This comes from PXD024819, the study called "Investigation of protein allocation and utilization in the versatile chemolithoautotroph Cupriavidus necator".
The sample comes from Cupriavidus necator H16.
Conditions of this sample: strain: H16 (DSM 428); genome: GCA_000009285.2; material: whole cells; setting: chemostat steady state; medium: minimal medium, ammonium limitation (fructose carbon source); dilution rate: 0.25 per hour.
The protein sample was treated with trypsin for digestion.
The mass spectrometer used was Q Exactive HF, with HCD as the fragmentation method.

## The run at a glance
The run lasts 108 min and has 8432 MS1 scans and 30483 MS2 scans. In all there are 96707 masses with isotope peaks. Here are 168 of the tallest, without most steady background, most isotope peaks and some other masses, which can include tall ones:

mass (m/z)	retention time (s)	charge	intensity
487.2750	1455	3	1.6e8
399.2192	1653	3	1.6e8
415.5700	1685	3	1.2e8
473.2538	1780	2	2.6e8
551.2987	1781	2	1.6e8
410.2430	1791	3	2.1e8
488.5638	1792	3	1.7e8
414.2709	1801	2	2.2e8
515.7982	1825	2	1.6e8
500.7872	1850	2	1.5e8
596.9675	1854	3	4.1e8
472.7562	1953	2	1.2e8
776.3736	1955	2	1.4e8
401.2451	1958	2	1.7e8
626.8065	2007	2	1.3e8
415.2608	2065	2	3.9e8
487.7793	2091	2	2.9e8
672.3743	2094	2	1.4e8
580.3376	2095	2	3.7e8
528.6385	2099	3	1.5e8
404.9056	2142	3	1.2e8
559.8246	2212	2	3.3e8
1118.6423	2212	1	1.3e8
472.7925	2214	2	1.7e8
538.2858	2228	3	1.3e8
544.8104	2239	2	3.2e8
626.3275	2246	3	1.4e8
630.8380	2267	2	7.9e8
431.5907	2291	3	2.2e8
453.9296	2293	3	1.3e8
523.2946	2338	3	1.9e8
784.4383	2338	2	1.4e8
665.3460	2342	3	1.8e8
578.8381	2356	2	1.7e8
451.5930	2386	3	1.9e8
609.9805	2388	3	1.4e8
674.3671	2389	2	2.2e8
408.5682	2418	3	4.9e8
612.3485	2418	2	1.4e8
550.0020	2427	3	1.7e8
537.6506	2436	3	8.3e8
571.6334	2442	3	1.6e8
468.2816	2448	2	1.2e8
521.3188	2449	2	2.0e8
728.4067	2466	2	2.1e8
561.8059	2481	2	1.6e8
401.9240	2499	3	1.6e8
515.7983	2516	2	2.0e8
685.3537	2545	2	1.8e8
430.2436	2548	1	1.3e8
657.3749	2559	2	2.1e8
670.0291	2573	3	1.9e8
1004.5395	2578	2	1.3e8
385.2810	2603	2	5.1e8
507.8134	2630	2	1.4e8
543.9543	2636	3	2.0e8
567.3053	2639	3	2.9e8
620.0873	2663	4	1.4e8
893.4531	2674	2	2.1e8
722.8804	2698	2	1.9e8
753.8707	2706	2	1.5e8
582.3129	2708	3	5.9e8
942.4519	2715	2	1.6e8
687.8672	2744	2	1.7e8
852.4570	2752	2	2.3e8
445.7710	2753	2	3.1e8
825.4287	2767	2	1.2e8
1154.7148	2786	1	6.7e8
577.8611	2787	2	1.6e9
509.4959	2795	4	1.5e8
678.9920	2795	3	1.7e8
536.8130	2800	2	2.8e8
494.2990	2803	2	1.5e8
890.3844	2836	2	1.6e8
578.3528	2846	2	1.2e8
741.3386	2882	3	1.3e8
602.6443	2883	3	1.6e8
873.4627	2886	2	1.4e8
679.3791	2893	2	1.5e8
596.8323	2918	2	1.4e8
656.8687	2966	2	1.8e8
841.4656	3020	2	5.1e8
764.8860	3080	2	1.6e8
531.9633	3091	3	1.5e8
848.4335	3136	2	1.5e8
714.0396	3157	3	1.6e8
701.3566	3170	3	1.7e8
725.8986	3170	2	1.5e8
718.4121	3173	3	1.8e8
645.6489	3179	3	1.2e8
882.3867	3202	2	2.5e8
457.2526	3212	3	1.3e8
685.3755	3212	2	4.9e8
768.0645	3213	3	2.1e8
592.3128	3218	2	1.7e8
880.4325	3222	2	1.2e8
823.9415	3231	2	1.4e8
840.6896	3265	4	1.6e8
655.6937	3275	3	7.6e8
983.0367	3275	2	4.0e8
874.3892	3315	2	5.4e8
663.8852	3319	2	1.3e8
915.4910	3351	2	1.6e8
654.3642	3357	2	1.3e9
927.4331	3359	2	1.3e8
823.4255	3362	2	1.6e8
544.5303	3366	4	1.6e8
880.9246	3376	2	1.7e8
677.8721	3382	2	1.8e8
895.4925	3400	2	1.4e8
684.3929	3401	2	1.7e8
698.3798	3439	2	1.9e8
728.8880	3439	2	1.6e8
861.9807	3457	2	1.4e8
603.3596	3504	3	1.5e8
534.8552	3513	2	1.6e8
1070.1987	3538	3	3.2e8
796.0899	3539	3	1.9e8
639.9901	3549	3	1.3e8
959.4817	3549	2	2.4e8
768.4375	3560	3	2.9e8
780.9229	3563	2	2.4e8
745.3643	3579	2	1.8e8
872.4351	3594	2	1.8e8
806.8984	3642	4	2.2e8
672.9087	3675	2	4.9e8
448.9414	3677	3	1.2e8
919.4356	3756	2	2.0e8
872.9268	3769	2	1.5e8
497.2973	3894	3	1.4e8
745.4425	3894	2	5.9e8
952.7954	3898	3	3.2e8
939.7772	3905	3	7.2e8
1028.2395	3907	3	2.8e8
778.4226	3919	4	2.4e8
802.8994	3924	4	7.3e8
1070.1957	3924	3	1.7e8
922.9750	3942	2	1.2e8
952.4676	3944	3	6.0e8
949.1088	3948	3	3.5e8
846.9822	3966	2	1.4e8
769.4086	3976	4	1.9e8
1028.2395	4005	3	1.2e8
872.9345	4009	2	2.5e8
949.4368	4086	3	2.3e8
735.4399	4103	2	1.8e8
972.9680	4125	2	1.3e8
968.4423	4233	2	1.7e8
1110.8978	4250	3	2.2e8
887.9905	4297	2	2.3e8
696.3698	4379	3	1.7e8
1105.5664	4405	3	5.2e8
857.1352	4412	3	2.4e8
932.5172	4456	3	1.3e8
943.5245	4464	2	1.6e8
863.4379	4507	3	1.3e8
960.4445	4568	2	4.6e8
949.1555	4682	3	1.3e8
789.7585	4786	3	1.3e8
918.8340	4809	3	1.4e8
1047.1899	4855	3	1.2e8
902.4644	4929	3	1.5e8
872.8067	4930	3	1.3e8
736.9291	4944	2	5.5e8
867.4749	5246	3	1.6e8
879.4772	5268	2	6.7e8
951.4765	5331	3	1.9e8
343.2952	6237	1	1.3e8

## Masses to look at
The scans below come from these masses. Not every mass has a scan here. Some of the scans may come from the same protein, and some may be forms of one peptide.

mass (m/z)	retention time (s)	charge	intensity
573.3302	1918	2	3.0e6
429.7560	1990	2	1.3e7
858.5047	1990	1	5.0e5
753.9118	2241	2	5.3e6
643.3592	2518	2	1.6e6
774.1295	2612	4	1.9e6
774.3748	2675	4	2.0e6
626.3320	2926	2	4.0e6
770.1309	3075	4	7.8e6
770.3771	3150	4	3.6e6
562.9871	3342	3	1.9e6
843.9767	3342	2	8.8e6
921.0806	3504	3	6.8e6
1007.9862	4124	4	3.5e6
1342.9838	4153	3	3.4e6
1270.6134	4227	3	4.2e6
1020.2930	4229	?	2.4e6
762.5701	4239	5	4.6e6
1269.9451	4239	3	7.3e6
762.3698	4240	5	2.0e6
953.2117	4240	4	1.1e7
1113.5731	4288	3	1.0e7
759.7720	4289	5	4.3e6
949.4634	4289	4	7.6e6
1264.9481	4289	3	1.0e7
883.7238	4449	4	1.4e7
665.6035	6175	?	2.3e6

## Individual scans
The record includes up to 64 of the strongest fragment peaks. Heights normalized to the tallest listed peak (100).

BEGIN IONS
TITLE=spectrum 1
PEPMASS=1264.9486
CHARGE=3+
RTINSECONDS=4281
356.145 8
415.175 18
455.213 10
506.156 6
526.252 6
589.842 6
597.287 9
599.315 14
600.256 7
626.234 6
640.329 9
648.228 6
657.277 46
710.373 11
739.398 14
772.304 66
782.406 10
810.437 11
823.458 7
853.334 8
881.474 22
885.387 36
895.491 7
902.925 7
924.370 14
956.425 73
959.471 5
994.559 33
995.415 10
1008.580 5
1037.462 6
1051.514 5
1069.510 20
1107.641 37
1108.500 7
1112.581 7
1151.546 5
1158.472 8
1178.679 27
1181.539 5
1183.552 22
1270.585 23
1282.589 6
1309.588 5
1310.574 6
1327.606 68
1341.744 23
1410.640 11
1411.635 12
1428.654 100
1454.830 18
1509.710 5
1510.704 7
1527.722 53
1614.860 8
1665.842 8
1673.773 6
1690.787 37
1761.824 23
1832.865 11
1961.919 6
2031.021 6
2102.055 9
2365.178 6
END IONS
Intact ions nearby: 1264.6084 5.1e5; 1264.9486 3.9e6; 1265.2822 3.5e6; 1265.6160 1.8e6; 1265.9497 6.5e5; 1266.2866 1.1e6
Top hit: VGKPEEVAALIAYLC[Carbamidomethyl]SEDAAYVTGSNIAINGGQHM[Oxidation]Q
Match probability: 0.90
Protein: a variant or close relative of Acetoacetyl-CoA reductase (phbB, A0AAE5ZEB4)
Interpreted peaks: 1527.722 [y29 2+] | 640.329 [b6] | 739.398 [b7] | 810.437 [b8] | 881.474 [b9] | 994.559 [b10] | 1107.641 [b11] | 1178.679 [b12] | 589.842 [b12 2+] | 1341.744 [b13] | 1454.830 [b14] | 1614.860 [b15] | 1181.539 [y11-NH3] | 1037.462 [y20-H2O 2+] | 356.145 [PEE internal] | 455.213 [PEEV internal] | 526.252 [PEEVA internal] | 597.287 [PEEVAA internal]

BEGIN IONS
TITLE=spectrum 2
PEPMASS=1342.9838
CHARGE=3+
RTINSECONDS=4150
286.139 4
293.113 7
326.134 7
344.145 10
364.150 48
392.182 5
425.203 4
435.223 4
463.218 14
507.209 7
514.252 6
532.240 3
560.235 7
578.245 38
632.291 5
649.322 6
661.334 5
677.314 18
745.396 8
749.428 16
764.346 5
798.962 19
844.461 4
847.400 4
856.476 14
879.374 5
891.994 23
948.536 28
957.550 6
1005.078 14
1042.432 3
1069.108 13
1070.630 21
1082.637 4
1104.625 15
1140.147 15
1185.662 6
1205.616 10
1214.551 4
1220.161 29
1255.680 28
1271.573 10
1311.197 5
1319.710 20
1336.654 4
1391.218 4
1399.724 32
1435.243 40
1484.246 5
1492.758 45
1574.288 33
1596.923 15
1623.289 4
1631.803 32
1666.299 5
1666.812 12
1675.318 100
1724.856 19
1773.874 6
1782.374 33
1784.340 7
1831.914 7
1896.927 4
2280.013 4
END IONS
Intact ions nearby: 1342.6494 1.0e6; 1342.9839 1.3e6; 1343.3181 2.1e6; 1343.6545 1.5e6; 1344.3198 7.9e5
Top hit: AYEVDVSDYDAC[Carbamidomethyl]QAC[Carbamidomethyl]AAQILADVGRVDILVNNAGITR via the M+1 peak
Match probability: 0.99
Protein: Acetoacetyl-CoA reductase (phbB, A0AAE5ZEB4)
Interpreted peaks: 745.396 [y7] | 844.461 [y8] | 957.550 [y9] | 1070.630 [y10] | 1185.662 [y11] | 749.428 [y14 2+] | 1596.923 [y15] | 798.962 [y15 2+] | 856.476 [y16 2+] | 891.994 [y17 2+] | 948.536 [y18 2+] | 1005.078 [y19 2+] | 1069.108 [y20 2+] | 1104.625 [y21 2+] | 1140.147 [y22 2+] | 1220.161 [y23 2+] | 1255.680 [y24 2+] | 1319.710 [y25 2+] | 1399.724 [y26 2+] | 1435.243 [y27 2+] | 1492.758 [y28 2+] | 1574.288 [y29 2+] | 1631.803 [y30 2+] | 1675.318 [y31 2+] | 1724.856 [y32 2+] | 1782.374 [y33 2+] | 1831.914 [y34 2+] | 364.150 [b3] | 463.218 [b4] | 578.245 [b5] | 677.314 [b6] | 764.346 [b7] | 879.374 [b8] | 1042.432 [b9] | 1311.197 [y25-NH3 2+] | 1391.218 [y26-NH3 2+] | 1484.246 [y28-NH3 2+] | 1623.289 [y30-NH3 2+] | 1666.299 [y31-H2O 2+] | 1666.812 [y31-NH3 2+] | 560.235 [b5-H2O] | 435.223 [a4] | 649.322 [a6] | 1336.654 [precursor-H2O 3+] | 286.139 [ADV internal] | 293.113 [YE internal] | 326.134 [EVD-H2O internal] | 344.145 [EVD internal] | 392.182 [YEV internal] | 507.209 [YEVD internal]

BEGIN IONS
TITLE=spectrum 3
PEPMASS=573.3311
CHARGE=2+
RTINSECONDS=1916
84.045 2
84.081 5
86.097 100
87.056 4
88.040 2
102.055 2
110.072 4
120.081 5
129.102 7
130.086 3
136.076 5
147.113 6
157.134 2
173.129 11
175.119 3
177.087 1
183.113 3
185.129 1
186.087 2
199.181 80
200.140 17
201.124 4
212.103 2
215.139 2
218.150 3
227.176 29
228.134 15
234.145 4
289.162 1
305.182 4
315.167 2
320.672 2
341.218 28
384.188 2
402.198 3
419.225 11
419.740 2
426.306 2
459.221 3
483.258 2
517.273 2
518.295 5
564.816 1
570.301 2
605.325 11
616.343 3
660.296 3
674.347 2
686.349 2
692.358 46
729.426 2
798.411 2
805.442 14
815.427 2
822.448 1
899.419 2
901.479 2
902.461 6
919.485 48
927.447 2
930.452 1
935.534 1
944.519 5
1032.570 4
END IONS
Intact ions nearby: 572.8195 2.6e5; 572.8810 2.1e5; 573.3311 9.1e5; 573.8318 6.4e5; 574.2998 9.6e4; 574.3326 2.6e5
Top hit: IINISSVNASK
Match probability: 0.99
Protein: Acetoacetyl-CoA reductase (phbB, A0AAE5ZEB4)
Interpreted peaks: 147.113 [y1] | 234.145 [y2] | 305.182 [y3] | 419.225 [y4] | 518.295 [y5] | 605.325 [y6] | 692.358 [y7] | 805.442 [y8] | 919.485 [y9] | 1032.570 [y10] | 227.176 [b2] | 341.218 [b3] | 129.102 [y1-H2O] | 130.086 [y1-NH3] | 402.198 [y4-NH3] | 674.347 [y7-H2O] | 901.479 [y9-H2O] | 902.461 [y9-NH3] | 199.181 [a2] | 564.816 [precursor-NH3 2+] | 173.129 [IS-CO internal] | 183.113 [IS-H2O internal] | 186.087 [NA internal] | 200.140 [IN-CO internal] | 201.124 [IS internal] | 228.134 [IN internal] | 315.167 [NIS internal] | 84.081 [immonium K-NH3] | 86.097 [immonium L/I] | 87.056 [immonium N]

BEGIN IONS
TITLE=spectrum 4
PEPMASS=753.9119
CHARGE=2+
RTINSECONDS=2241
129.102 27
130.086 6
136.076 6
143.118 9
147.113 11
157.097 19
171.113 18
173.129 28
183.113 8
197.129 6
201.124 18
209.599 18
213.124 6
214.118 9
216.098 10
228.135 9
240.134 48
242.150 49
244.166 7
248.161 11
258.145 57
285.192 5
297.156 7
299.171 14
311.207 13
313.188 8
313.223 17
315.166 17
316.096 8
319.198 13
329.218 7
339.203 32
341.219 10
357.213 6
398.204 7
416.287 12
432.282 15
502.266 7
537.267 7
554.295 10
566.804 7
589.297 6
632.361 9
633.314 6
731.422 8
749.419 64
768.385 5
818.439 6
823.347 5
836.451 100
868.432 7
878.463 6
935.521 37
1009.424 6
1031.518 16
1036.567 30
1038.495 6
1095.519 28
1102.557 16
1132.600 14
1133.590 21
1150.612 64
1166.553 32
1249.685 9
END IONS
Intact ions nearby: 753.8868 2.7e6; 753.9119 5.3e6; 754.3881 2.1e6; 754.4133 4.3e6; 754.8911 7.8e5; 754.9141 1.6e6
Top hit: GVTVNTVSPGYLATK
Match probability: 0.99
Protein: Acetoacetyl-CoA reductase (phbB, A0AAE5ZEB4)
Interpreted peaks: 147.113 [y1] | 248.161 [y2] | 319.198 [y3] | 432.282 [y4] | 749.419 [y7] | 836.451 [y8] | 935.521 [y9] | 1036.567 [y10] | 1150.612 [y11] | 1249.685 [y12] | 157.097 [b2] | 258.145 [b3] | 357.213 [b4] | 130.086 [y1-NH3] | 818.439 [y8-H2O] | 1132.600 [y11-H2O] | 1133.590 [y11-NH3] | 566.804 [y11-H2O 2+] | 240.134 [b3-H2O] | 339.203 [b4-H2O] | 554.295 [b6-H2O] | 129.102 [a2] | 329.218 [a4] | 173.129 [VT-CO internal] | 183.113 [VT-H2O internal] | 201.124 [VT internal] | 214.118 [VN internal] | 216.098 [NT internal] | 297.156 [TVN-H2O internal] | 315.166 [TVN internal] | 502.266 [PGYLA internal] | 136.076 [immonium Y]
Likely co-fragmented peptide: IGAVAGC[Carbamidomethyl]M[Oxidation]VTDGLVK, 2+, precursor 753.89. Ions: 171.113 [b2] | 242.150 [b3] | 341.219 [b4] | 416.287 [y4] | 632.361 [y6] | 878.463 [y8] | 1038.495 [y9] | 1095.519 [y10] | 1166.553 [y11]

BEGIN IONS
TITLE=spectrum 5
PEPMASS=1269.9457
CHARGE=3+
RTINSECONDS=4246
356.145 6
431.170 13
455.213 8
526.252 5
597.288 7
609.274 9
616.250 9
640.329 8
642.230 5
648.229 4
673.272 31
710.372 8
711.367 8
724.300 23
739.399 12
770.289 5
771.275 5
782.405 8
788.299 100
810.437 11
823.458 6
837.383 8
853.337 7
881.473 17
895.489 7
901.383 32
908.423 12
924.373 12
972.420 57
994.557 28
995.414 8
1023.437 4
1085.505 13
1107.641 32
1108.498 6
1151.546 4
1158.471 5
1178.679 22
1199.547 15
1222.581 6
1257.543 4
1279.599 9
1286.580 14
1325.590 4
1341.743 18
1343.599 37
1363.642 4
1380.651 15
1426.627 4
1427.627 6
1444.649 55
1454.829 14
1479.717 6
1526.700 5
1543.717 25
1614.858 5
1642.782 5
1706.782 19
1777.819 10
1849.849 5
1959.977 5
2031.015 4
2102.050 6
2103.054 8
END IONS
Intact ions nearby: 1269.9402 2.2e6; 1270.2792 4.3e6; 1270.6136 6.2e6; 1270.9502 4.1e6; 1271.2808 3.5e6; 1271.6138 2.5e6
Top hit: VGKPEEVAALIAYLC[Carbamidomethyl]SEEAAYVTGSNIAIN[Deamidated]GGQHM[Oxidation]Q
Match probability: 0.99
Protein: Acetoacetyl-CoA reductase (phbB, A0AAE5ZEB4)
Interpreted peaks: 431.170 [y3] | 616.250 [y5] | 673.272 [y6] | 788.299 [y7] | 901.383 [y8] | 972.420 [y9] | 1085.505 [y10] | 1199.547 [y11] | 1286.580 [y12] | 1343.599 [y13] | 1444.649 [y14] | 1543.717 [y15] | 1706.782 [y16] | 1777.819 [y17] | 640.329 [b6] | 739.399 [b7] | 810.437 [b8] | 881.473 [b9] | 994.557 [b10] | 1107.641 [b11] | 1178.679 [b12] | 1341.743 [b13] | 1454.829 [b14] | 1614.858 [b15] | 1959.977 [b18] | 2031.015 [b19] | 2102.050 [b20] | 609.274 [y6-CH4SO] | 724.300 [y7-CH4SO] | 771.275 [y7-NH3] | 837.383 [y8-CH4SO] | 908.423 [y9-CH4SO] | 1222.581 [y12-CH4SO] | 1279.599 [y13-CH4SO] | 1325.590 [y13-H2O] | 1380.651 [y14-CH4SO] | 1426.627 [y14-H2O] | 1427.627 [y14-NH3] | 1479.717 [y15-CH4SO] | 1526.700 [y15-NH3] | 1642.782 [y16-CH4SO] | 356.145 [PEE internal] | 455.213 [PEEV internal] | 526.252 [PEEVA internal] | 597.288 [PEEVAA internal] | 2103.054 [b20 13C]

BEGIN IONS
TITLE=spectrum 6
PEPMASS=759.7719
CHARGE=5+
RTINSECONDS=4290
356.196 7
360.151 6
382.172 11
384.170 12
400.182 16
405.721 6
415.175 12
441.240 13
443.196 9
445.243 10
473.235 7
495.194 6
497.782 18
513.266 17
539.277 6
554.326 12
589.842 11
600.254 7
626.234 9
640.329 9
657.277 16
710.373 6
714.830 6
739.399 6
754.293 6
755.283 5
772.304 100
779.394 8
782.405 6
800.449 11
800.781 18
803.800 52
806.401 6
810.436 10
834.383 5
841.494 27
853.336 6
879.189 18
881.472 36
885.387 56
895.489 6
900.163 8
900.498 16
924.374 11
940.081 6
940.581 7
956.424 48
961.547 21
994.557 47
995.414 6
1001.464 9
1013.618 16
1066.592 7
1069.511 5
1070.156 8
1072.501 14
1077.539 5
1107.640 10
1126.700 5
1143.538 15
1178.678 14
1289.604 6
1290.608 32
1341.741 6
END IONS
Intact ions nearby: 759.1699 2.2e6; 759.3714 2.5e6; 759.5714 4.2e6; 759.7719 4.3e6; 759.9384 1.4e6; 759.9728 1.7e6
Top hit: VGKPEEVAALIAYLC[Carbamidomethyl]SEDAAYVTGSNIAINGGQHM[Oxidation]Q via the M+2 peak
Match probability: 0.55
Protein: a variant or close relative of Acetoacetyl-CoA reductase (phbB, A0AAE5ZEB4), if the peptide is right
Interpreted peaks: 640.329 [b6] | 739.399 [b7] | 810.436 [b8] | 405.721 [b8 2+] | 881.472 [b9] | 441.240 [b9 2+] | 994.557 [b10] | 497.782 [b10 2+] | 1107.640 [b11] | 554.326 [b11 2+] | 1178.678 [b12] | 589.842 [b12 2+] | 1341.741 [b13] | 356.196 [AING internal] | 360.151 [TGSN internal]

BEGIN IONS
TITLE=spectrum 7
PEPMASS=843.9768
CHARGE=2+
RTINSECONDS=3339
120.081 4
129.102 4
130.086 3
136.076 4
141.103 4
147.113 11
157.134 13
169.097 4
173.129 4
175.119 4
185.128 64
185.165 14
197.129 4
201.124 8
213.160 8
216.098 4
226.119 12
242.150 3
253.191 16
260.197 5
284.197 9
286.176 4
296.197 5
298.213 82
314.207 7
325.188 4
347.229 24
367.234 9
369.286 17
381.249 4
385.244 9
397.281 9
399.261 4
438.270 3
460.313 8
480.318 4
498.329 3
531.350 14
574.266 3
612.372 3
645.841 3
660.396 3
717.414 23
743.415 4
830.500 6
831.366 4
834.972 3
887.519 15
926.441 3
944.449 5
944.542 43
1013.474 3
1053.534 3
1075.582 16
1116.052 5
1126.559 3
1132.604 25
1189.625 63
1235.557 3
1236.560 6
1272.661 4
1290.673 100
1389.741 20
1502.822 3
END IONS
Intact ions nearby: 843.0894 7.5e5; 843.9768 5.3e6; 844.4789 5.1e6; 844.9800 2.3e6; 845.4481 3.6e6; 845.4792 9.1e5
Top hit: IALVTGGMGGLGEAISIK
Match probability: 0.99
Protein: Acetoacetyl-CoA reductase (phbB, A0AAE5ZEB4)
Interpreted peaks: 147.113 [y1] | 260.197 [y2] | 347.229 [y3] | 460.313 [y4] | 531.350 [y5] | 660.396 [y6] | 717.414 [y7] | 830.500 [y8] | 887.519 [y9] | 944.542 [y10] | 1075.582 [y11] | 1132.604 [y12] | 1189.625 [y13] | 1290.673 [y14] | 645.841 [y14 2+] | 1389.741 [y15] | 1502.822 [y16] | 185.128 [b2] | 298.213 [b3] | 397.281 [b4] | 498.329 [b5] | 612.372 [b7] | 743.415 [b8] | 129.102 [y1-H2O] | 130.086 [y1-NH3] | 1272.661 [y14-H2O] | 480.318 [b5-H2O] | 157.134 [a2] | 369.286 [a4] | 834.972 [precursor-H2O 2+] | 173.129 [VT-CO internal] | 185.165 [LV-CO internal] | 201.124 [VT internal] | 213.160 [LV internal] | 216.098 [TGG internal] | 284.197 [ALV internal] | 296.197 [LVT-H2O internal] | 314.207 [LVT internal] | 385.244 [ALVT internal]

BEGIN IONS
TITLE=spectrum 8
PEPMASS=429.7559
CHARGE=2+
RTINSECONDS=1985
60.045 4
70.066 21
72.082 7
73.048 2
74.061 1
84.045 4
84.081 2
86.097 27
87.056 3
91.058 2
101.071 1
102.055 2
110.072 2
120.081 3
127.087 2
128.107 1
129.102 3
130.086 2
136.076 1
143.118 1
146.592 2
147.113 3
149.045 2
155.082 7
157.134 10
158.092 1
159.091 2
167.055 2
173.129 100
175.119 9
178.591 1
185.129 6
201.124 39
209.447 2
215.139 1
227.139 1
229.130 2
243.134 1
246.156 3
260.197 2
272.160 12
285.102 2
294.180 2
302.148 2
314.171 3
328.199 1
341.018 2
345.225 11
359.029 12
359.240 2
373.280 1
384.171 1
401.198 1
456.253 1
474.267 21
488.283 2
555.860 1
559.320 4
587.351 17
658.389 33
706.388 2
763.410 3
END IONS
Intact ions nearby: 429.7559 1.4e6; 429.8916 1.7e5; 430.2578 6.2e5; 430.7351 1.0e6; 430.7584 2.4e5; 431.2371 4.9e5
Top hit: SLALEVAR
Match probability: 0.99
Protein: Acetoacetyl-CoA reductase (phbB, A0AAE5ZEB4)
Interpreted peaks: 175.119 [y1] | 246.156 [y2] | 345.225 [y3] | 474.267 [y4] | 587.351 [y5] | 294.180 [y5 2+] | 658.389 [y6] | 201.124 [b2] | 272.160 [b3] | 158.092 [y1-NH3] | 229.130 [y2-NH3] | 328.199 [y3-NH3] | 456.253 [y4-H2O] | 60.045 [a1] | 173.129 [a2] | 157.134 [LA-CO internal] | 185.129 [LA internal] | 215.139 [LE-CO internal] | 243.134 [LE internal] | 314.171 [ALE internal] | 72.082 [immonium V] | 84.045 [immonium E-H2O] | 86.097 [immonium L/I] | 102.055 [immonium E]

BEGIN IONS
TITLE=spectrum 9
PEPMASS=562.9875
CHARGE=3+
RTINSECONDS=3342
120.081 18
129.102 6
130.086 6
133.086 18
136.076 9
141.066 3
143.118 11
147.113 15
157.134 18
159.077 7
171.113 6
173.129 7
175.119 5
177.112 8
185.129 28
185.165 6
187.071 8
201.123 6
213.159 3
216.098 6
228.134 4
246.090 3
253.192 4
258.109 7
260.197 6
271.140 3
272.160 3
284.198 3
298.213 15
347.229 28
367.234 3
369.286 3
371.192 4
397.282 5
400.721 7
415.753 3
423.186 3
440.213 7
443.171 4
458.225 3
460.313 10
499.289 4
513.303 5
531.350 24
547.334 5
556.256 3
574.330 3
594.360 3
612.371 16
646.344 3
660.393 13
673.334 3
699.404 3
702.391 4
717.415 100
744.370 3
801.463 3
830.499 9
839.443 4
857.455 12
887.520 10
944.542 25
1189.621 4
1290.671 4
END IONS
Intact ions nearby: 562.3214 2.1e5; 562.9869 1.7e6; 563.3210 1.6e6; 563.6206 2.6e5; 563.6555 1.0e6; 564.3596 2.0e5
Same neutral mass as scan 7, in a different charge state and at about the same time. Recurring here: that scan's y5, y6, y7, y8, y9, y10, y13 and y14.
Top hit: IALVTGGMGGLGEAISIK
Match probability: 0.99
Protein: Acetoacetyl-CoA reductase (phbB, A0AAE5ZEB4)
Interpreted peaks: 147.113 [y1] | 260.197 [y2] | 347.229 [y3] | 460.313 [y4] | 531.350 [y5] | 660.393 [y6] | 717.415 [y7] | 830.499 [y8] | 415.753 [y8 2+] | 887.520 [y9] | 944.542 [y10] | 1189.621 [y13] | 1290.671 [y14] | 185.129 [b2] | 298.213 [b3] | 397.282 [b4] | 612.371 [b7] | 857.455 [b10] | 129.102 [y1-H2O] | 130.086 [y1-NH3] | 699.404 [y7-H2O] | 594.360 [b7-H2O] | 839.443 [b10-H2O] | 157.134 [a2] | 369.286 [a4] | 141.066 [TG-H2O internal] | 143.118 [GL-CO internal] | 159.077 [TG internal] | 171.113 [GL internal] | 173.129 [VT-CO internal] | 185.165 [LV-CO internal] | 187.071 [GE internal] | 201.123 [VT internal] | 213.159 [LV internal] | 216.098 [TGG internal] | 228.134 [GGL internal] | 246.090 [GGM internal] | 258.109 [GEA internal] | 272.160 [AIS internal] | 284.198 [ALV internal] | 371.192 [LGEA internal]

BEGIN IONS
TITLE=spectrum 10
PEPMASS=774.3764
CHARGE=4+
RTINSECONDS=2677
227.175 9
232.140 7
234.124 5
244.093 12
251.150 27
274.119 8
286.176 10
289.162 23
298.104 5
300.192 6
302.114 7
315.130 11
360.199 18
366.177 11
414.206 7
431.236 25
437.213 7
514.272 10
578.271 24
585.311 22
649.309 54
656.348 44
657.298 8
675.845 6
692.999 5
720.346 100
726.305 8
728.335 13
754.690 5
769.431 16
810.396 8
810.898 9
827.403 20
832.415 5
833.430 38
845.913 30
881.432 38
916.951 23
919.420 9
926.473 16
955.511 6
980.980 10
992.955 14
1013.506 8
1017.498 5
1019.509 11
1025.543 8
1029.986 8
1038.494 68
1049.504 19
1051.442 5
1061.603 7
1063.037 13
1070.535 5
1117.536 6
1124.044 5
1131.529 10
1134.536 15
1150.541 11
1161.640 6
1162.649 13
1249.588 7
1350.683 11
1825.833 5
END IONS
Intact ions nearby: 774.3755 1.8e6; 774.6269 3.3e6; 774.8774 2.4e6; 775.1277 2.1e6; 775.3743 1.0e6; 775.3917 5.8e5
Top hit: LHDAGYAVVVTHSPGN[Deamidated]AAAQDWLAAM[Oxidation]AAGGR
Match probability: 0.95
Protein: Acetoacetyl-CoA reductase (phbB, A0AAE5ZEB4)
Interpreted peaks: 232.140 [y2] | 289.162 [y3] | 360.199 [y4] | 431.236 [y5] | 578.271 [y6] | 649.309 [y7] | 720.346 [y8] | 833.430 [y9] | 1019.509 [y10] | 1134.536 [y11] | 251.150 [b2] | 366.177 [b3] | 437.213 [b4] | 657.298 [b6] | 728.335 [b7] | 827.403 [b8] | 414.206 [b8 2+] | 926.473 [b9] | 1025.543 [b10] | 1350.683 [b13] | 675.845 [b13 2+] | 810.396 [b16 2+] | 845.913 [b17 2+] | 881.432 [b18 2+] | 916.951 [b19 2+] | 980.980 [b20 2+] | 1038.494 [b21 2+] | 1131.529 [b22 2+] | 754.690 [b22 3+] | 514.272 [y6-CH4SO] | 585.311 [y7-CH4SO] | 656.348 [y8-CH4SO] | 769.431 [y9-CH4SO] | 955.511 [y10-CH4SO] | 1070.535 [y11-CH4SO] | 1029.986 [b21-NH3 2+] | 244.093 [QD internal] | 274.119 [DW-CO internal] | 300.192 [VVT internal] | 302.114 [DW internal] | 315.130 [AQD internal] | 810.898 [b16 2+ 13C]

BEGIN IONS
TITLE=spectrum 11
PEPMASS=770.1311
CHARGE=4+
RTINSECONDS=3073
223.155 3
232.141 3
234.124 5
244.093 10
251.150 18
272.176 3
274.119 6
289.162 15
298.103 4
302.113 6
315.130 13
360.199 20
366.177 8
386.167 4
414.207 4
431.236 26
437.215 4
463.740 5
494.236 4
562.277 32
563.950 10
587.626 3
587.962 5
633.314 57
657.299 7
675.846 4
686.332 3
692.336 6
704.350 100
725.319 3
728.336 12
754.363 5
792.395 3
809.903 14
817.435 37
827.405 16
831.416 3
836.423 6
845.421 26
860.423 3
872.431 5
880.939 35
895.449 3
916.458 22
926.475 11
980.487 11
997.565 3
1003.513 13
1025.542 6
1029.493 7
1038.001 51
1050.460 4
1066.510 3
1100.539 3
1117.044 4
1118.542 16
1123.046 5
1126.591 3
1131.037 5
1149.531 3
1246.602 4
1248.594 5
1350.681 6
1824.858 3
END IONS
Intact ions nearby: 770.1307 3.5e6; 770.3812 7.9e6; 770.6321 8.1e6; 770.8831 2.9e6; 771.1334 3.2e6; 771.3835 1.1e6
Compared with scan 10, this peptide measures about 16.98 Da lighter. The peaks in common include scan 10's b9, b10, b13, b13 2+, y2, y3, y4 and y5.
Top hit: LHDAGYAVVVTHSPGNAAAQDWLAAMAAGGR
Match probability: 0.99
Protein: Acetoacetyl-CoA reductase (phbB, A0AAE5ZEB4)
Interpreted peaks: 232.141 [y2] | 289.162 [y3] | 360.199 [y4] | 431.236 [y5] | 562.277 [y6] | 633.314 [y7] | 704.350 [y8] | 817.435 [y9] | 1003.513 [y10] | 1118.542 [y11] | 1246.602 [y12] | 251.150 [b2] | 366.177 [b3] | 437.215 [b4] | 494.236 [b5] | 657.299 [b6] | 728.336 [b7] | 827.405 [b8] | 414.207 [b8 2+] | 926.475 [b9] | 463.740 [b9 2+] | 1025.542 [b10] | 1126.591 [b11] | 1350.681 [b13] | 675.846 [b13 2+] | 809.903 [b16 2+] | 845.421 [b17 2+] | 563.950 [b17 3+] | 880.939 [b18 2+] | 587.626 [b18 3+] | 916.458 [b19 2+] | 980.487 [b20 2+] | 1038.001 [b21 2+] | 692.336 [b21 3+] | 1131.037 [b22 2+] | 754.363 [b22 3+] | 1100.539 [y11-H2O] | 686.332 [y14-NH3 2+] | 1117.044 [y23-H2O 2+] | 836.423 [b17-H2O 2+] | 872.431 [b18-NH3 2+] | 1029.493 [b21-NH3 2+] | 223.155 [a2] | 244.093 [QD internal] | 274.119 [DW-CO internal] | 302.113 [DW internal] | 315.130 [AQD internal] | 386.167 [AAQD internal] | 587.962 [b18 3+ 13C]

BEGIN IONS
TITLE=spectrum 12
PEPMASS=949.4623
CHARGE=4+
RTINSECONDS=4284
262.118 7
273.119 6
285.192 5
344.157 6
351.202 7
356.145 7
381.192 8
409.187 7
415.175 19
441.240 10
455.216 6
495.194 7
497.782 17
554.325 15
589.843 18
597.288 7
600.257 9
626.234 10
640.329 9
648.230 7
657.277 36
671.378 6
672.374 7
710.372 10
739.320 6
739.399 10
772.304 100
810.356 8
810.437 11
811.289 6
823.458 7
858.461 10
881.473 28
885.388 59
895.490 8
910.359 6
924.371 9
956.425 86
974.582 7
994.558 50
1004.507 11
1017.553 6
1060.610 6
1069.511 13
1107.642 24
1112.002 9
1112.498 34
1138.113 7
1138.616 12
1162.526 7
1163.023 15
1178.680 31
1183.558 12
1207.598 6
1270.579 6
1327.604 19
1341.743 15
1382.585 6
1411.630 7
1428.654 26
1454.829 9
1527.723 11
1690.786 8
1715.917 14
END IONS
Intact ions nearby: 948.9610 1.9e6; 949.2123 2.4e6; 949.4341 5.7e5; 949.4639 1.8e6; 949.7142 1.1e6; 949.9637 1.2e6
Top hit: VGKPEEVAALIAYLC[Carbamidomethyl]SEDAAYVTGSNIAINGGQHM[Oxidation]Q via the M+2 peak
Match probability: 0.85
Protein: a variant or close relative of Acetoacetyl-CoA reductase (phbB, A0AAE5ZEB4)
Interpreted peaks: 1527.723 [y29 2+] | 285.192 [b3] | 640.329 [b6] | 739.399 [b7] | 810.437 [b8] | 881.473 [b9] | 441.240 [b9 2+] | 994.558 [b10] | 497.782 [b10 2+] | 1107.642 [b11] | 554.325 [b11 2+] | 1178.680 [b12] | 589.843 [b12 2+] | 1341.743 [b13] | 671.378 [b13 2+] | 1454.829 [b14] | 356.145 [PEE internal] | 455.216 [PEEV internal] | 597.288 [PEEVAA internal]

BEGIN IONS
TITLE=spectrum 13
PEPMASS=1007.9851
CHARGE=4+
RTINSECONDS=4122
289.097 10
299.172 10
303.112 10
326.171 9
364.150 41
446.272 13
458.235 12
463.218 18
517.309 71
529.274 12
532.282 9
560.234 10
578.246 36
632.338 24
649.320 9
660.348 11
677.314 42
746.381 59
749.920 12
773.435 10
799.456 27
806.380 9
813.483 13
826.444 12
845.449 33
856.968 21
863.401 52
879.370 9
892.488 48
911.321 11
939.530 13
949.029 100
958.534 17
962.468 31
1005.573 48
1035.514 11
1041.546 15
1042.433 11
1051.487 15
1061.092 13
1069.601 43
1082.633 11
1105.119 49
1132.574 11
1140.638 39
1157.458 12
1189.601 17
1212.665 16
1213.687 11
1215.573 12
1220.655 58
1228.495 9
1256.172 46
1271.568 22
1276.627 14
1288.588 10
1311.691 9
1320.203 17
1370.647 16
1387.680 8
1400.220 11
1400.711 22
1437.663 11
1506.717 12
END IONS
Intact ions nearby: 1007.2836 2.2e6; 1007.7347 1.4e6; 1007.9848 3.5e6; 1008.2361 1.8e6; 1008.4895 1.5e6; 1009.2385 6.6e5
Top hit: AYEVDVSDYDAC[Carbamidomethyl]QAC[Carbamidomethyl]AAQILADVGRVDILVNN[Deamidated]AGITR via the M+2 peak
Match probability: 0.90
Protein: Acetoacetyl-CoA reductase (phbB, A0AAE5ZEB4)
Interpreted peaks: 446.272 [y4] | 517.309 [y5] | 632.338 [y6] | 746.381 [y7] | 845.449 [y8] | 958.534 [y9] | 749.920 [y14 2+] | 799.456 [y15 2+] | 856.968 [y16 2+] | 892.488 [y17 2+] | 949.029 [y18 2+] | 1005.573 [y19 2+] | 1069.601 [y20 2+] | 1105.119 [y21 2+] | 1140.638 [y22 2+] | 1220.655 [y23 2+] | 1256.172 [y24 2+] | 1320.203 [y25 2+] | 1400.220 [y26 2+] | 364.150 [b3] | 463.218 [b4] | 578.246 [b5] | 677.314 [b6] | 879.370 [b8] | 1042.433 [b9] | 1157.458 [b10] | 1228.495 [b11] | 1061.092 [y20-NH3 2+] | 1311.691 [y25-NH3 2+] | 560.234 [b5-H2O] | 649.320 [a6] | 289.097 [C[Carbamidomethyl]Q internal] | 303.112 [AC[Carbamidomethyl]A internal] | 1400.711 [y26 2+ 13C]

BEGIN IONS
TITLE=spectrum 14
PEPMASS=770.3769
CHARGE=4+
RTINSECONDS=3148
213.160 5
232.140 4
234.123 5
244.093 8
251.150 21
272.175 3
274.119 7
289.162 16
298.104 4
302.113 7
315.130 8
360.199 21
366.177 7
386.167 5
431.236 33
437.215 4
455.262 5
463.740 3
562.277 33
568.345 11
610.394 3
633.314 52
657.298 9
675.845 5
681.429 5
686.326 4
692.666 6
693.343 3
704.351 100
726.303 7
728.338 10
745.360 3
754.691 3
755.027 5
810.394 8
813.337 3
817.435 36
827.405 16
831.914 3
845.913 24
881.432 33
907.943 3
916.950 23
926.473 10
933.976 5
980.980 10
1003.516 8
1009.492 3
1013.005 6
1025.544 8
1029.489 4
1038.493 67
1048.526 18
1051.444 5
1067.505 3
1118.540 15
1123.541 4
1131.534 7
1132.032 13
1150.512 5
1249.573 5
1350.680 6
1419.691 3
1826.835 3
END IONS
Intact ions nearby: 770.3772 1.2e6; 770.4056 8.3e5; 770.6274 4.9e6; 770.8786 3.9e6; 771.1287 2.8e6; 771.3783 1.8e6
Relative to scan 11, the neutral mass is about 0.98 Da heavier. The peaks in common include scan 11's y4, y5, y6, y7, y8, y9, y10 and y11. Shifted by that mass, divided by the ion's charge: scan 11's b16 2+ to 810.394, b17 2+ to 845.913, b18 2+ to 881.432, b19 2+ to 916.950, b20 2+ to 980.980.
Top hit: LHDAGYAVVVTHSPGN[Deamidated]AAAQDWLAAMAAGGR
Match probability: 0.95
Protein: Acetoacetyl-CoA reductase (phbB, A0AAE5ZEB4)
Interpreted peaks: 232.140 [y2] | 289.162 [y3] | 360.199 [y4] | 431.236 [y5] | 562.277 [y6] | 633.314 [y7] | 704.351 [y8] | 817.435 [y9] | 1003.516 [y10] | 1118.540 [y11] | 251.150 [b2] | 366.177 [b3] | 437.215 [b4] | 657.298 [b6] | 728.338 [b7] | 827.405 [b8] | 926.473 [b9] | 463.740 [b9 2+] | 1025.544 [b10] | 1350.680 [b13] | 675.845 [b13 2+] | 810.394 [b16 2+] | 845.913 [b17 2+] | 881.432 [b18 2+] | 916.950 [b19 2+] | 980.980 [b20 2+] | 1038.493 [b21 2+] | 692.666 [b21 3+] | 1131.534 [b22 2+] | 754.691 [b22 3+] | 686.326 [y14-NH3 2+] | 907.943 [b19-H2O 2+] | 1029.489 [b21-H2O 2+] | 244.093 [QD internal] | 274.119 [DW-CO internal] | 302.113 [DW internal] | 315.130 [AQD internal] | 386.167 [AAQD internal] | 755.027 [b22 3+ 13C] | 1132.032 [b22 2+ 13C]

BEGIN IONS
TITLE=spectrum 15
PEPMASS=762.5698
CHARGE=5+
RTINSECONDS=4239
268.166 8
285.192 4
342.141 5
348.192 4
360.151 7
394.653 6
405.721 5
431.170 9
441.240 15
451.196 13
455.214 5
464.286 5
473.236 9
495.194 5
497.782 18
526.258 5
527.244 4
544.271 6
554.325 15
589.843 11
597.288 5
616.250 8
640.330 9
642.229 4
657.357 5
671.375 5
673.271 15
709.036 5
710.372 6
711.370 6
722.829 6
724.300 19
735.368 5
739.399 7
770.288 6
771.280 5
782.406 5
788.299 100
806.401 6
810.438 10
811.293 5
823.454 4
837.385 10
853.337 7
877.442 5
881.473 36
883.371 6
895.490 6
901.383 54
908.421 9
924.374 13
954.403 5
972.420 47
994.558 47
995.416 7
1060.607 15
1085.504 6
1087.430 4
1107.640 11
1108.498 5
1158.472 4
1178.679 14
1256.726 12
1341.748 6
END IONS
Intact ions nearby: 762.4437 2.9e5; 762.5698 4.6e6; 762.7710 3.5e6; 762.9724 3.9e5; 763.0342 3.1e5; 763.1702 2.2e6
Top hit: VGKPEEVAALIAYLC[Carbamidomethyl]SEEAAYVTGSNIAIN[Deamidated]GGQHM[Oxidation]Q via the M+1 peak
Match probability: 0.90
Protein: Acetoacetyl-CoA reductase (phbB, A0AAE5ZEB4)
Interpreted peaks: 431.170 [y3] | 616.250 [y5] | 673.271 [y6] | 788.299 [y7] | 394.653 [y7 2+] | 901.383 [y8] | 451.196 [y8 2+] | 972.420 [y9] | 1085.504 [y10] | 722.829 [y14 2+] | 285.192 [b3] | 640.330 [b6] | 739.399 [b7] | 810.438 [b8] | 405.721 [b8 2+] | 881.473 [b9] | 441.240 [b9 2+] | 994.558 [b10] | 497.782 [b10 2+] | 1107.640 [b11] | 554.325 [b11 2+] | 1178.679 [b12] | 589.843 [b12 2+] | 1341.748 [b13] | 671.375 [b13 2+] | 724.300 [y7-CH4SO] | 771.280 [y7-NH3] | 837.385 [y8-CH4SO] | 908.421 [y9-CH4SO] | 268.166 [b3-NH3] | 348.192 [IAY internal] | 360.151 [TGSN internal] | 455.214 [PEEV internal] | 597.288 [PEEVAA internal]

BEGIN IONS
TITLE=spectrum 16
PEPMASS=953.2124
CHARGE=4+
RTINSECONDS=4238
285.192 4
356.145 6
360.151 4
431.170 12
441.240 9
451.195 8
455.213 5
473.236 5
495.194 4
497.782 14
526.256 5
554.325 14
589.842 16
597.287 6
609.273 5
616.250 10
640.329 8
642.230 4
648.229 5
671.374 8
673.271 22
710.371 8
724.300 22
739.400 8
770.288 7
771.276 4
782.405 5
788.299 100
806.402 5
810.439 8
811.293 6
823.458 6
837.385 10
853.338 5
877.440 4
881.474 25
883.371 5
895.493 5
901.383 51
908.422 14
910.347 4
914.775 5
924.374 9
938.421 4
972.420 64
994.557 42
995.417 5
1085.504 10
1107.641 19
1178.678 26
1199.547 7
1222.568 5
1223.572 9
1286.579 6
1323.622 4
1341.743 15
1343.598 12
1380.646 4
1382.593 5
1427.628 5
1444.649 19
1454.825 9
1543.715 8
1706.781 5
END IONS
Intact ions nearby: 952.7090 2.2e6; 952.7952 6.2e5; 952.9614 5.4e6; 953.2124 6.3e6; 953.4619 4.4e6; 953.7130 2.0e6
Top hit: VGKPEEVAALIAYLC[Carbamidomethyl]SEEAAYVTGSNIAIN[Deamidated]GGQHM[Oxidation]Q via the M+2 peak
Match probability: 0.90
Protein: Acetoacetyl-CoA reductase (phbB, A0AAE5ZEB4)
Interpreted peaks: 431.170 [y3] | 616.250 [y5] | 673.271 [y6] | 788.299 [y7] | 901.383 [y8] | 451.195 [y8 2+] | 972.420 [y9] | 1085.504 [y10] | 1199.547 [y11] | 1286.579 [y12] | 1343.598 [y13] | 1444.649 [y14] | 1543.715 [y15] | 1706.781 [y16] | 285.192 [b3] | 640.329 [b6] | 739.400 [b7] | 810.439 [b8] | 881.474 [b9] | 441.240 [b9 2+] | 994.557 [b10] | 497.782 [b10 2+] | 1107.641 [b11] | 554.325 [b11 2+] | 1178.678 [b12] | 589.842 [b12 2+] | 1341.743 [b13] | 671.374 [b13 2+] | 1454.825 [b14] | 609.273 [y6-CH4SO] | 724.300 [y7-CH4SO] | 771.276 [y7-NH3] | 837.385 [y8-CH4SO] | 908.422 [y9-CH4SO] | 1380.646 [y14-CH4SO] | 1427.628 [y14-NH3] | 356.145 [PEE internal] | 360.151 [TGSN internal] | 455.213 [PEEV internal] | 597.287 [PEEVAA internal]

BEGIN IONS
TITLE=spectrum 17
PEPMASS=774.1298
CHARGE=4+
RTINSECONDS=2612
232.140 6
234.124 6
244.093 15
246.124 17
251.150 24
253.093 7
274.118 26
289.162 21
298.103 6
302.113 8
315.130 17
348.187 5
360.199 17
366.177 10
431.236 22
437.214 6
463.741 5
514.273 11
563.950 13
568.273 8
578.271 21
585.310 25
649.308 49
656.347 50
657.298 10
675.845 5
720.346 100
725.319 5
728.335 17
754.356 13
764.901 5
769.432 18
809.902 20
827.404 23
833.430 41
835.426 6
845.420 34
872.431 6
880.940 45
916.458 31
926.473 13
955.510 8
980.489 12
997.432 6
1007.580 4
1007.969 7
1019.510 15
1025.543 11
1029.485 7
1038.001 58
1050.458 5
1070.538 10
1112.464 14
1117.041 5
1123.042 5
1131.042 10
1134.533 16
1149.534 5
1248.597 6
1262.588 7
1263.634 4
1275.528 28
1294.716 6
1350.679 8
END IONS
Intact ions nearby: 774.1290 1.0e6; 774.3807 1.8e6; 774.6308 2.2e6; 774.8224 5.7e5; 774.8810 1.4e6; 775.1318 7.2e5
Relative to scan 10, the neutral mass is about 0.99 Da lighter. Shared peaks include that scan's y4, y5, y6, y7, y8, y9, y10 and y11. Moved by the same mass, divided by the ion's charge: scan 10's b16 2+ to 809.902, b17 2+ to 845.420, b18 2+ to 880.940, b19 2+ to 916.458, b20 2+ to 980.489.
Top hit: LHDAGYAVVVTHSPGNAAAQDWLAAM[Oxidation]AAGGR
Match probability: 0.99
Protein: Acetoacetyl-CoA reductase (phbB, A0AAE5ZEB4)
Interpreted peaks: 232.140 [y2] | 289.162 [y3] | 360.199 [y4] | 431.236 [y5] | 578.271 [y6] | 649.308 [y7] | 720.346 [y8] | 833.430 [y9] | 1019.510 [y10] | 1134.533 [y11] | 1262.588 [y12] | 251.150 [b2] | 366.177 [b3] | 437.214 [b4] | 657.298 [b6] | 728.335 [b7] | 827.404 [b8] | 926.473 [b9] | 463.741 [b9 2+] | 1025.543 [b10] | 1350.679 [b13] | 675.845 [b13 2+] | 809.902 [b16 2+] | 845.420 [b17 2+] | 563.950 [b17 3+] | 880.940 [b18 2+] | 916.458 [b19 2+] | 980.489 [b20 2+] | 1038.001 [b21 2+] | 1131.042 [b22 2+] | 754.356 [b22 3+] | 514.273 [y6-CH4SO] | 585.310 [y7-CH4SO] | 656.347 [y8-CH4SO] | 769.432 [y9-CH4SO] | 955.510 [y10-CH4SO] | 1070.538 [y11-CH4SO] | 1029.485 [b21-NH3 2+] | 244.093 [QD internal] | 253.093 [HD internal] | 274.118 [DW-CO internal] | 302.113 [DW internal] | 315.130 [AQD internal]

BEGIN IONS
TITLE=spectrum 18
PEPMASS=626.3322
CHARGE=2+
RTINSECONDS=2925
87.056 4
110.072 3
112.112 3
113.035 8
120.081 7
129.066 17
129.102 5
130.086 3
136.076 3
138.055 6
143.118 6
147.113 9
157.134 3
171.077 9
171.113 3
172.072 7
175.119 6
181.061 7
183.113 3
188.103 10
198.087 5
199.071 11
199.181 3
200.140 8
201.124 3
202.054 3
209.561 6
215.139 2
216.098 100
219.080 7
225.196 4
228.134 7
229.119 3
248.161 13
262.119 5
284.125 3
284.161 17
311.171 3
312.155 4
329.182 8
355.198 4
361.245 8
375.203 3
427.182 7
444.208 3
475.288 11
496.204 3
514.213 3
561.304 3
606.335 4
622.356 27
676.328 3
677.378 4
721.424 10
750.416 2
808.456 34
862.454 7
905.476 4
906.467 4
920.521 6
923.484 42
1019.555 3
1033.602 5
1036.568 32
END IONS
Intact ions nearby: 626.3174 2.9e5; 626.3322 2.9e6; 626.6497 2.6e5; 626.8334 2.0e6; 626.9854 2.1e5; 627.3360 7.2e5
Top hit: TNLDSVFNLTK
Match probability: 0.99
Protein: Acetoacetyl-CoA reductase (phbB, A0AAE5ZEB4)
Interpreted peaks: 147.113 [y1] | 248.161 [y2] | 361.245 [y3] | 475.288 [y4] | 622.356 [y5] | 721.424 [y6] | 808.456 [y7] | 923.484 [y8] | 1036.568 [y9] | 216.098 [b2] | 329.182 [b3] | 444.208 [b4] | 129.102 [y1-H2O] | 130.086 [y1-NH3] | 905.476 [y8-H2O] | 198.087 [b2-H2O] | 199.071 [b2-NH3] | 311.171 [b3-H2O] | 312.155 [b3-NH3] | 427.182 [b4-NH3] | 514.213 [b5-NH3] | 188.103 [a2] | 200.140 [NL-CO internal] | 201.124 [LD-CO internal] | 215.139 [LT internal] | 228.134 [NL internal] | 229.119 [LD internal] | 262.119 [FN internal] | 375.203 [FNL internal] | 87.056 [immonium N] | 120.081 [immonium F]

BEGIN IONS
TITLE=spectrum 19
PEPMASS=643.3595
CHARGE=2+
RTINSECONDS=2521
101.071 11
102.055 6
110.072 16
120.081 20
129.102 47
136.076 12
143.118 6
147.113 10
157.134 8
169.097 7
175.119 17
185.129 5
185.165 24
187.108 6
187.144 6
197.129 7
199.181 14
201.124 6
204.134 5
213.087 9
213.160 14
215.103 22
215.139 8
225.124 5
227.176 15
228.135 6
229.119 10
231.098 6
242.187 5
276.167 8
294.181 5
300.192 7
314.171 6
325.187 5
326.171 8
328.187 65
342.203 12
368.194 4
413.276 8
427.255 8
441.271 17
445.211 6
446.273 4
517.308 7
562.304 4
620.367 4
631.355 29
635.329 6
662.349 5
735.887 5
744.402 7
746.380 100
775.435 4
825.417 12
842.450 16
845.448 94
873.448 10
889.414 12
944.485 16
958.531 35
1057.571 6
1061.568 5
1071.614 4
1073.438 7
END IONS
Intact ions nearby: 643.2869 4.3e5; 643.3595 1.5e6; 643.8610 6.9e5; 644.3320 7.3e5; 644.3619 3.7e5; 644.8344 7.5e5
Top hit: VDILVN[Deamidated]NAGITR
Match probability: 0.98
Protein: Acetoacetyl-CoA reductase (phbB, A0AAE5ZEB4)
Interpreted peaks: 175.119 [y1] | 276.167 [y2] | 446.273 [y4] | 517.308 [y5] | 631.355 [y6] | 746.380 [y7] | 845.448 [y8] | 958.531 [y9] | 1071.614 [y10] | 215.103 [b2] | 328.187 [b3] | 441.271 [b4] | 187.108 [a2] | 300.192 [a3] | 413.276 [a4] | 185.165 [LV-CO internal] | 187.144 [IT-CO internal] | 197.129 [IT-H2O internal] | 199.181 [IL-CO internal] | 201.124 [DI-CO internal] | 213.160 [LV internal] | 215.139 [IT internal] | 227.176 [IL internal] | 229.119 [DI internal] | 342.203 [DIL internal]

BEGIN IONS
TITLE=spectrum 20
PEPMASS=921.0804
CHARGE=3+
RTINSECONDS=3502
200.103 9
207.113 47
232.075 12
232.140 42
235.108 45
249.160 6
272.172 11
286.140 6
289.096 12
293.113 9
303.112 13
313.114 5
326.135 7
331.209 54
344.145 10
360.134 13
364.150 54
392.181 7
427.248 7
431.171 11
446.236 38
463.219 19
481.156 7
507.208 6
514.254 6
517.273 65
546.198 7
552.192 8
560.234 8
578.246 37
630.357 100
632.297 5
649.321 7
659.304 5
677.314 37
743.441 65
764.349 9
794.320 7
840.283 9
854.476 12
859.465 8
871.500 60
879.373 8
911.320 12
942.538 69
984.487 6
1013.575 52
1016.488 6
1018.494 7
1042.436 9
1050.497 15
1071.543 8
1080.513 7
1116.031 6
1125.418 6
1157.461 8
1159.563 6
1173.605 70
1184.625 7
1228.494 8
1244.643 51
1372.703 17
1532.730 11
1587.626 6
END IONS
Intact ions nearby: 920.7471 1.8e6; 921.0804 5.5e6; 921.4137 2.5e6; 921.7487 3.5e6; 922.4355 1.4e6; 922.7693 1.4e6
Top hit: AYEVDVSDYDAC[Carbamidomethyl]QAC[Carbamidomethyl]AAQILADVGR via the M+1 peak
Match probability: 0.99
Protein: Acetoacetyl-CoA reductase (phbB, A0AAE5ZEB4)
Interpreted peaks: 232.140 [y2] | 331.209 [y3] | 446.236 [y4] | 517.273 [y5] | 630.357 [y6] | 743.441 [y7] | 871.500 [y8] | 942.538 [y9] | 1013.575 [y10] | 1173.605 [y11] | 1244.643 [y12] | 1372.703 [y13] | 1532.730 [y14] | 235.108 [b2] | 364.150 [b3] | 463.219 [b4] | 578.246 [b5] | 677.314 [b6] | 764.349 [b7] | 879.373 [b8] | 1042.436 [b9] | 1157.461 [b10] | 1228.494 [b11] | 1587.626 [b14] | 854.476 [y8-NH3] | 427.248 [y8-H2O 2+] | 560.234 [b5-H2O] | 659.304 [b6-H2O] | 207.113 [a2] | 649.321 [a6] | 200.103 [QA internal] | 232.075 [AC[Carbamidomethyl] internal] | 286.140 [ADV internal] | 289.096 [C[Carbamidomethyl]Q internal] | 293.113 [YE internal] | 303.112 [AC[Carbamidomethyl]A internal] | 326.135 [EVD-H2O internal] | 344.145 [EVD internal] | 360.134 [AC[Carbamidomethyl]Q internal] | 392.181 [YEV internal] | 431.171 [AC[Carbamidomethyl]QA internal] | 481.156 [SDYD internal] | 507.208 [YEVD internal]

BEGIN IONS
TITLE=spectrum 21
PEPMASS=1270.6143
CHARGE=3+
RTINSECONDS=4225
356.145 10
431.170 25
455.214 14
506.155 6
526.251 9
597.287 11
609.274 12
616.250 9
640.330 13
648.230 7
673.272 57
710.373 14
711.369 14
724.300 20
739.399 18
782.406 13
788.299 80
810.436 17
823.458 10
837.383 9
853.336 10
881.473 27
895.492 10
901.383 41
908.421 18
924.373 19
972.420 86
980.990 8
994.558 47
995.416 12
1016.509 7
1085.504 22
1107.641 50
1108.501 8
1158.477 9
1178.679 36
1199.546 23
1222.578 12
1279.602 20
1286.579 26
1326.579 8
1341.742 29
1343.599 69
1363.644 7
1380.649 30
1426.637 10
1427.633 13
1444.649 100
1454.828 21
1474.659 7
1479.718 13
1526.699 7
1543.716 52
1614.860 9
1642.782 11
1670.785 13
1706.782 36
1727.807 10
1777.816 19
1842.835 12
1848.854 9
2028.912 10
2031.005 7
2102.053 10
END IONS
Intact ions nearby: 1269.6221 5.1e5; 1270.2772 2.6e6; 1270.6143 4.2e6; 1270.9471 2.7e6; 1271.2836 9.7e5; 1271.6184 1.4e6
Top hit: VGKPEEVAALIAYLC[Carbamidomethyl]SEEAAYVTGSNIAIN[Deamidated]GGQHM[Oxidation]Q via the M+2 peak
Match probability: 0.90
Protein: Acetoacetyl-CoA reductase (phbB, A0AAE5ZEB4)
Interpreted peaks: 431.170 [y3] | 616.250 [y5] | 673.272 [y6] | 788.299 [y7] | 901.383 [y8] | 972.420 [y9] | 1085.504 [y10] | 1199.546 [y11] | 1286.579 [y12] | 1343.599 [y13] | 1444.649 [y14] | 1543.716 [y15] | 1706.782 [y16] | 1777.816 [y17] | 1848.854 [y18] | 640.330 [b6] | 739.399 [b7] | 810.436 [b8] | 881.473 [b9] | 994.558 [b10] | 1107.641 [b11] | 1178.679 [b12] | 1341.742 [b13] | 1454.828 [b14] | 1614.860 [b15] | 2031.005 [b19] | 2102.053 [b20] | 609.274 [y6-CH4SO] | 724.300 [y7-CH4SO] | 837.383 [y8-CH4SO] | 908.421 [y9-CH4SO] | 1222.578 [y12-CH4SO] | 1279.602 [y13-CH4SO] | 1326.579 [y13-NH3] | 1380.649 [y14-CH4SO] | 1426.637 [y14-H2O] | 1427.633 [y14-NH3] | 1479.718 [y15-CH4SO] | 1526.699 [y15-NH3] | 1642.782 [y16-CH4SO] | 356.145 [PEE internal] | 455.214 [PEEV internal] | 506.155 [C[Carbamidomethyl]SEE internal] | 526.251 [PEEVA internal] | 597.287 [PEEVAA internal]

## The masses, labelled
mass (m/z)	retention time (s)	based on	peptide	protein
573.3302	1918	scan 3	IINISSVNASK	phbB
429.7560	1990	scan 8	SLALEVAR	phbB
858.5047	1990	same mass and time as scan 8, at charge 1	SLALEVAR	phbB
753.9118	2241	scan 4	GVTVNTVSPGYLATK	phbB
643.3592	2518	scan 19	VDILVN[Deamidated]NAGITR	phbB
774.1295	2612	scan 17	LHDAGYAVVVTHSPGNAAAQDWLAAM[Oxidation]AAGGR	phbB
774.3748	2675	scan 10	LHDAGYAVVVTHSPGN[Deamidated]AAAQDWLAAM[Oxidation]AAGGR	phbB
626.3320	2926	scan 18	TNLDSVFNLTK	phbB
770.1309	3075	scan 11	LHDAGYAVVVTHSPGNAAAQDWLAAMAAGGR	phbB
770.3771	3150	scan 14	LHDAGYAVVVTHSPGN[Deamidated]AAAQDWLAAMAAGGR	phbB
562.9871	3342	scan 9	IALVTGGMGGLGEAISIK	phbB
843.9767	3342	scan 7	IALVTGGMGGLGEAISIK	phbB
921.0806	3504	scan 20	AYEVDVSDYDAC[Carbamidomethyl]QAC[Carbamidomethyl]AAQILADVGR via the M+1 peak	phbB
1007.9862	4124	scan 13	AYEVDVSDYDAC[Carbamidomethyl]QAC[Carbamidomethyl]AAQILADVGRVDILVNN[Deamidated]AGITR via the M+2 peak	phbB
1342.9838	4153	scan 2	AYEVDVSDYDAC[Carbamidomethyl]QAC[Carbamidomethyl]AAQILADVGRVDILVNNAGITR via the M+1 peak	phbB
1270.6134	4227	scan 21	VGKPEEVAALIAYLC[Carbamidomethyl]SEEAAYVTGSNIAIN[Deamidated]GGQHM[Oxidation]Q via the M+2 peak	phbB
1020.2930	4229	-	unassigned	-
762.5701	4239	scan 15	VGKPEEVAALIAYLC[Carbamidomethyl]SEEAAYVTGSNIAIN[Deamidated]GGQHM[Oxidation]Q via the M+1 peak	phbB
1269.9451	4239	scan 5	VGKPEEVAALIAYLC[Carbamidomethyl]SEEAAYVTGSNIAIN[Deamidated]GGQHM[Oxidation]Q	phbB
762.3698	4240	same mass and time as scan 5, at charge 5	VGKPEEVAALIAYLC[Carbamidomethyl]SEEAAYVTGSNIAIN[Deamidated]GGQHM[Oxidation]Q	phbB
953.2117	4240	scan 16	VGKPEEVAALIAYLC[Carbamidomethyl]SEEAAYVTGSNIAIN[Deamidated]GGQHM[Oxidation]Q via the M+2 peak	phbB
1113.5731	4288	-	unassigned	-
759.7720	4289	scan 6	VGKPEEVAALIAYLC[Carbamidomethyl]SEDAAYVTGSNIAINGGQHM[Oxidation]Q via the M+2 peak (uncertain)	a variant or close relative of phbB, if the peptide is right
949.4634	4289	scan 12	VGKPEEVAALIAYLC[Carbamidomethyl]SEDAAYVTGSNIAINGGQHM[Oxidation]Q via the M+2 peak	a variant or close relative of phbB
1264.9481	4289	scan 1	VGKPEEVAALIAYLC[Carbamidomethyl]SEDAAYVTGSNIAINGGQHM[Oxidation]Q	a variant or close relative of phbB
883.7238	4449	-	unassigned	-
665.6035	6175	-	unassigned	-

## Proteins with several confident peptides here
- Scans 1, 2, 3, 4, 5, 7, 8, 9, 10, 11, 12, 13, 14, 15, 16, 17, 18, 19, 20 and 21: 11 peptides of Acetoacetyl-CoA reductase (phbB, A0AAE5ZEB4) or of its close relatives. Scan 6 may belong here too.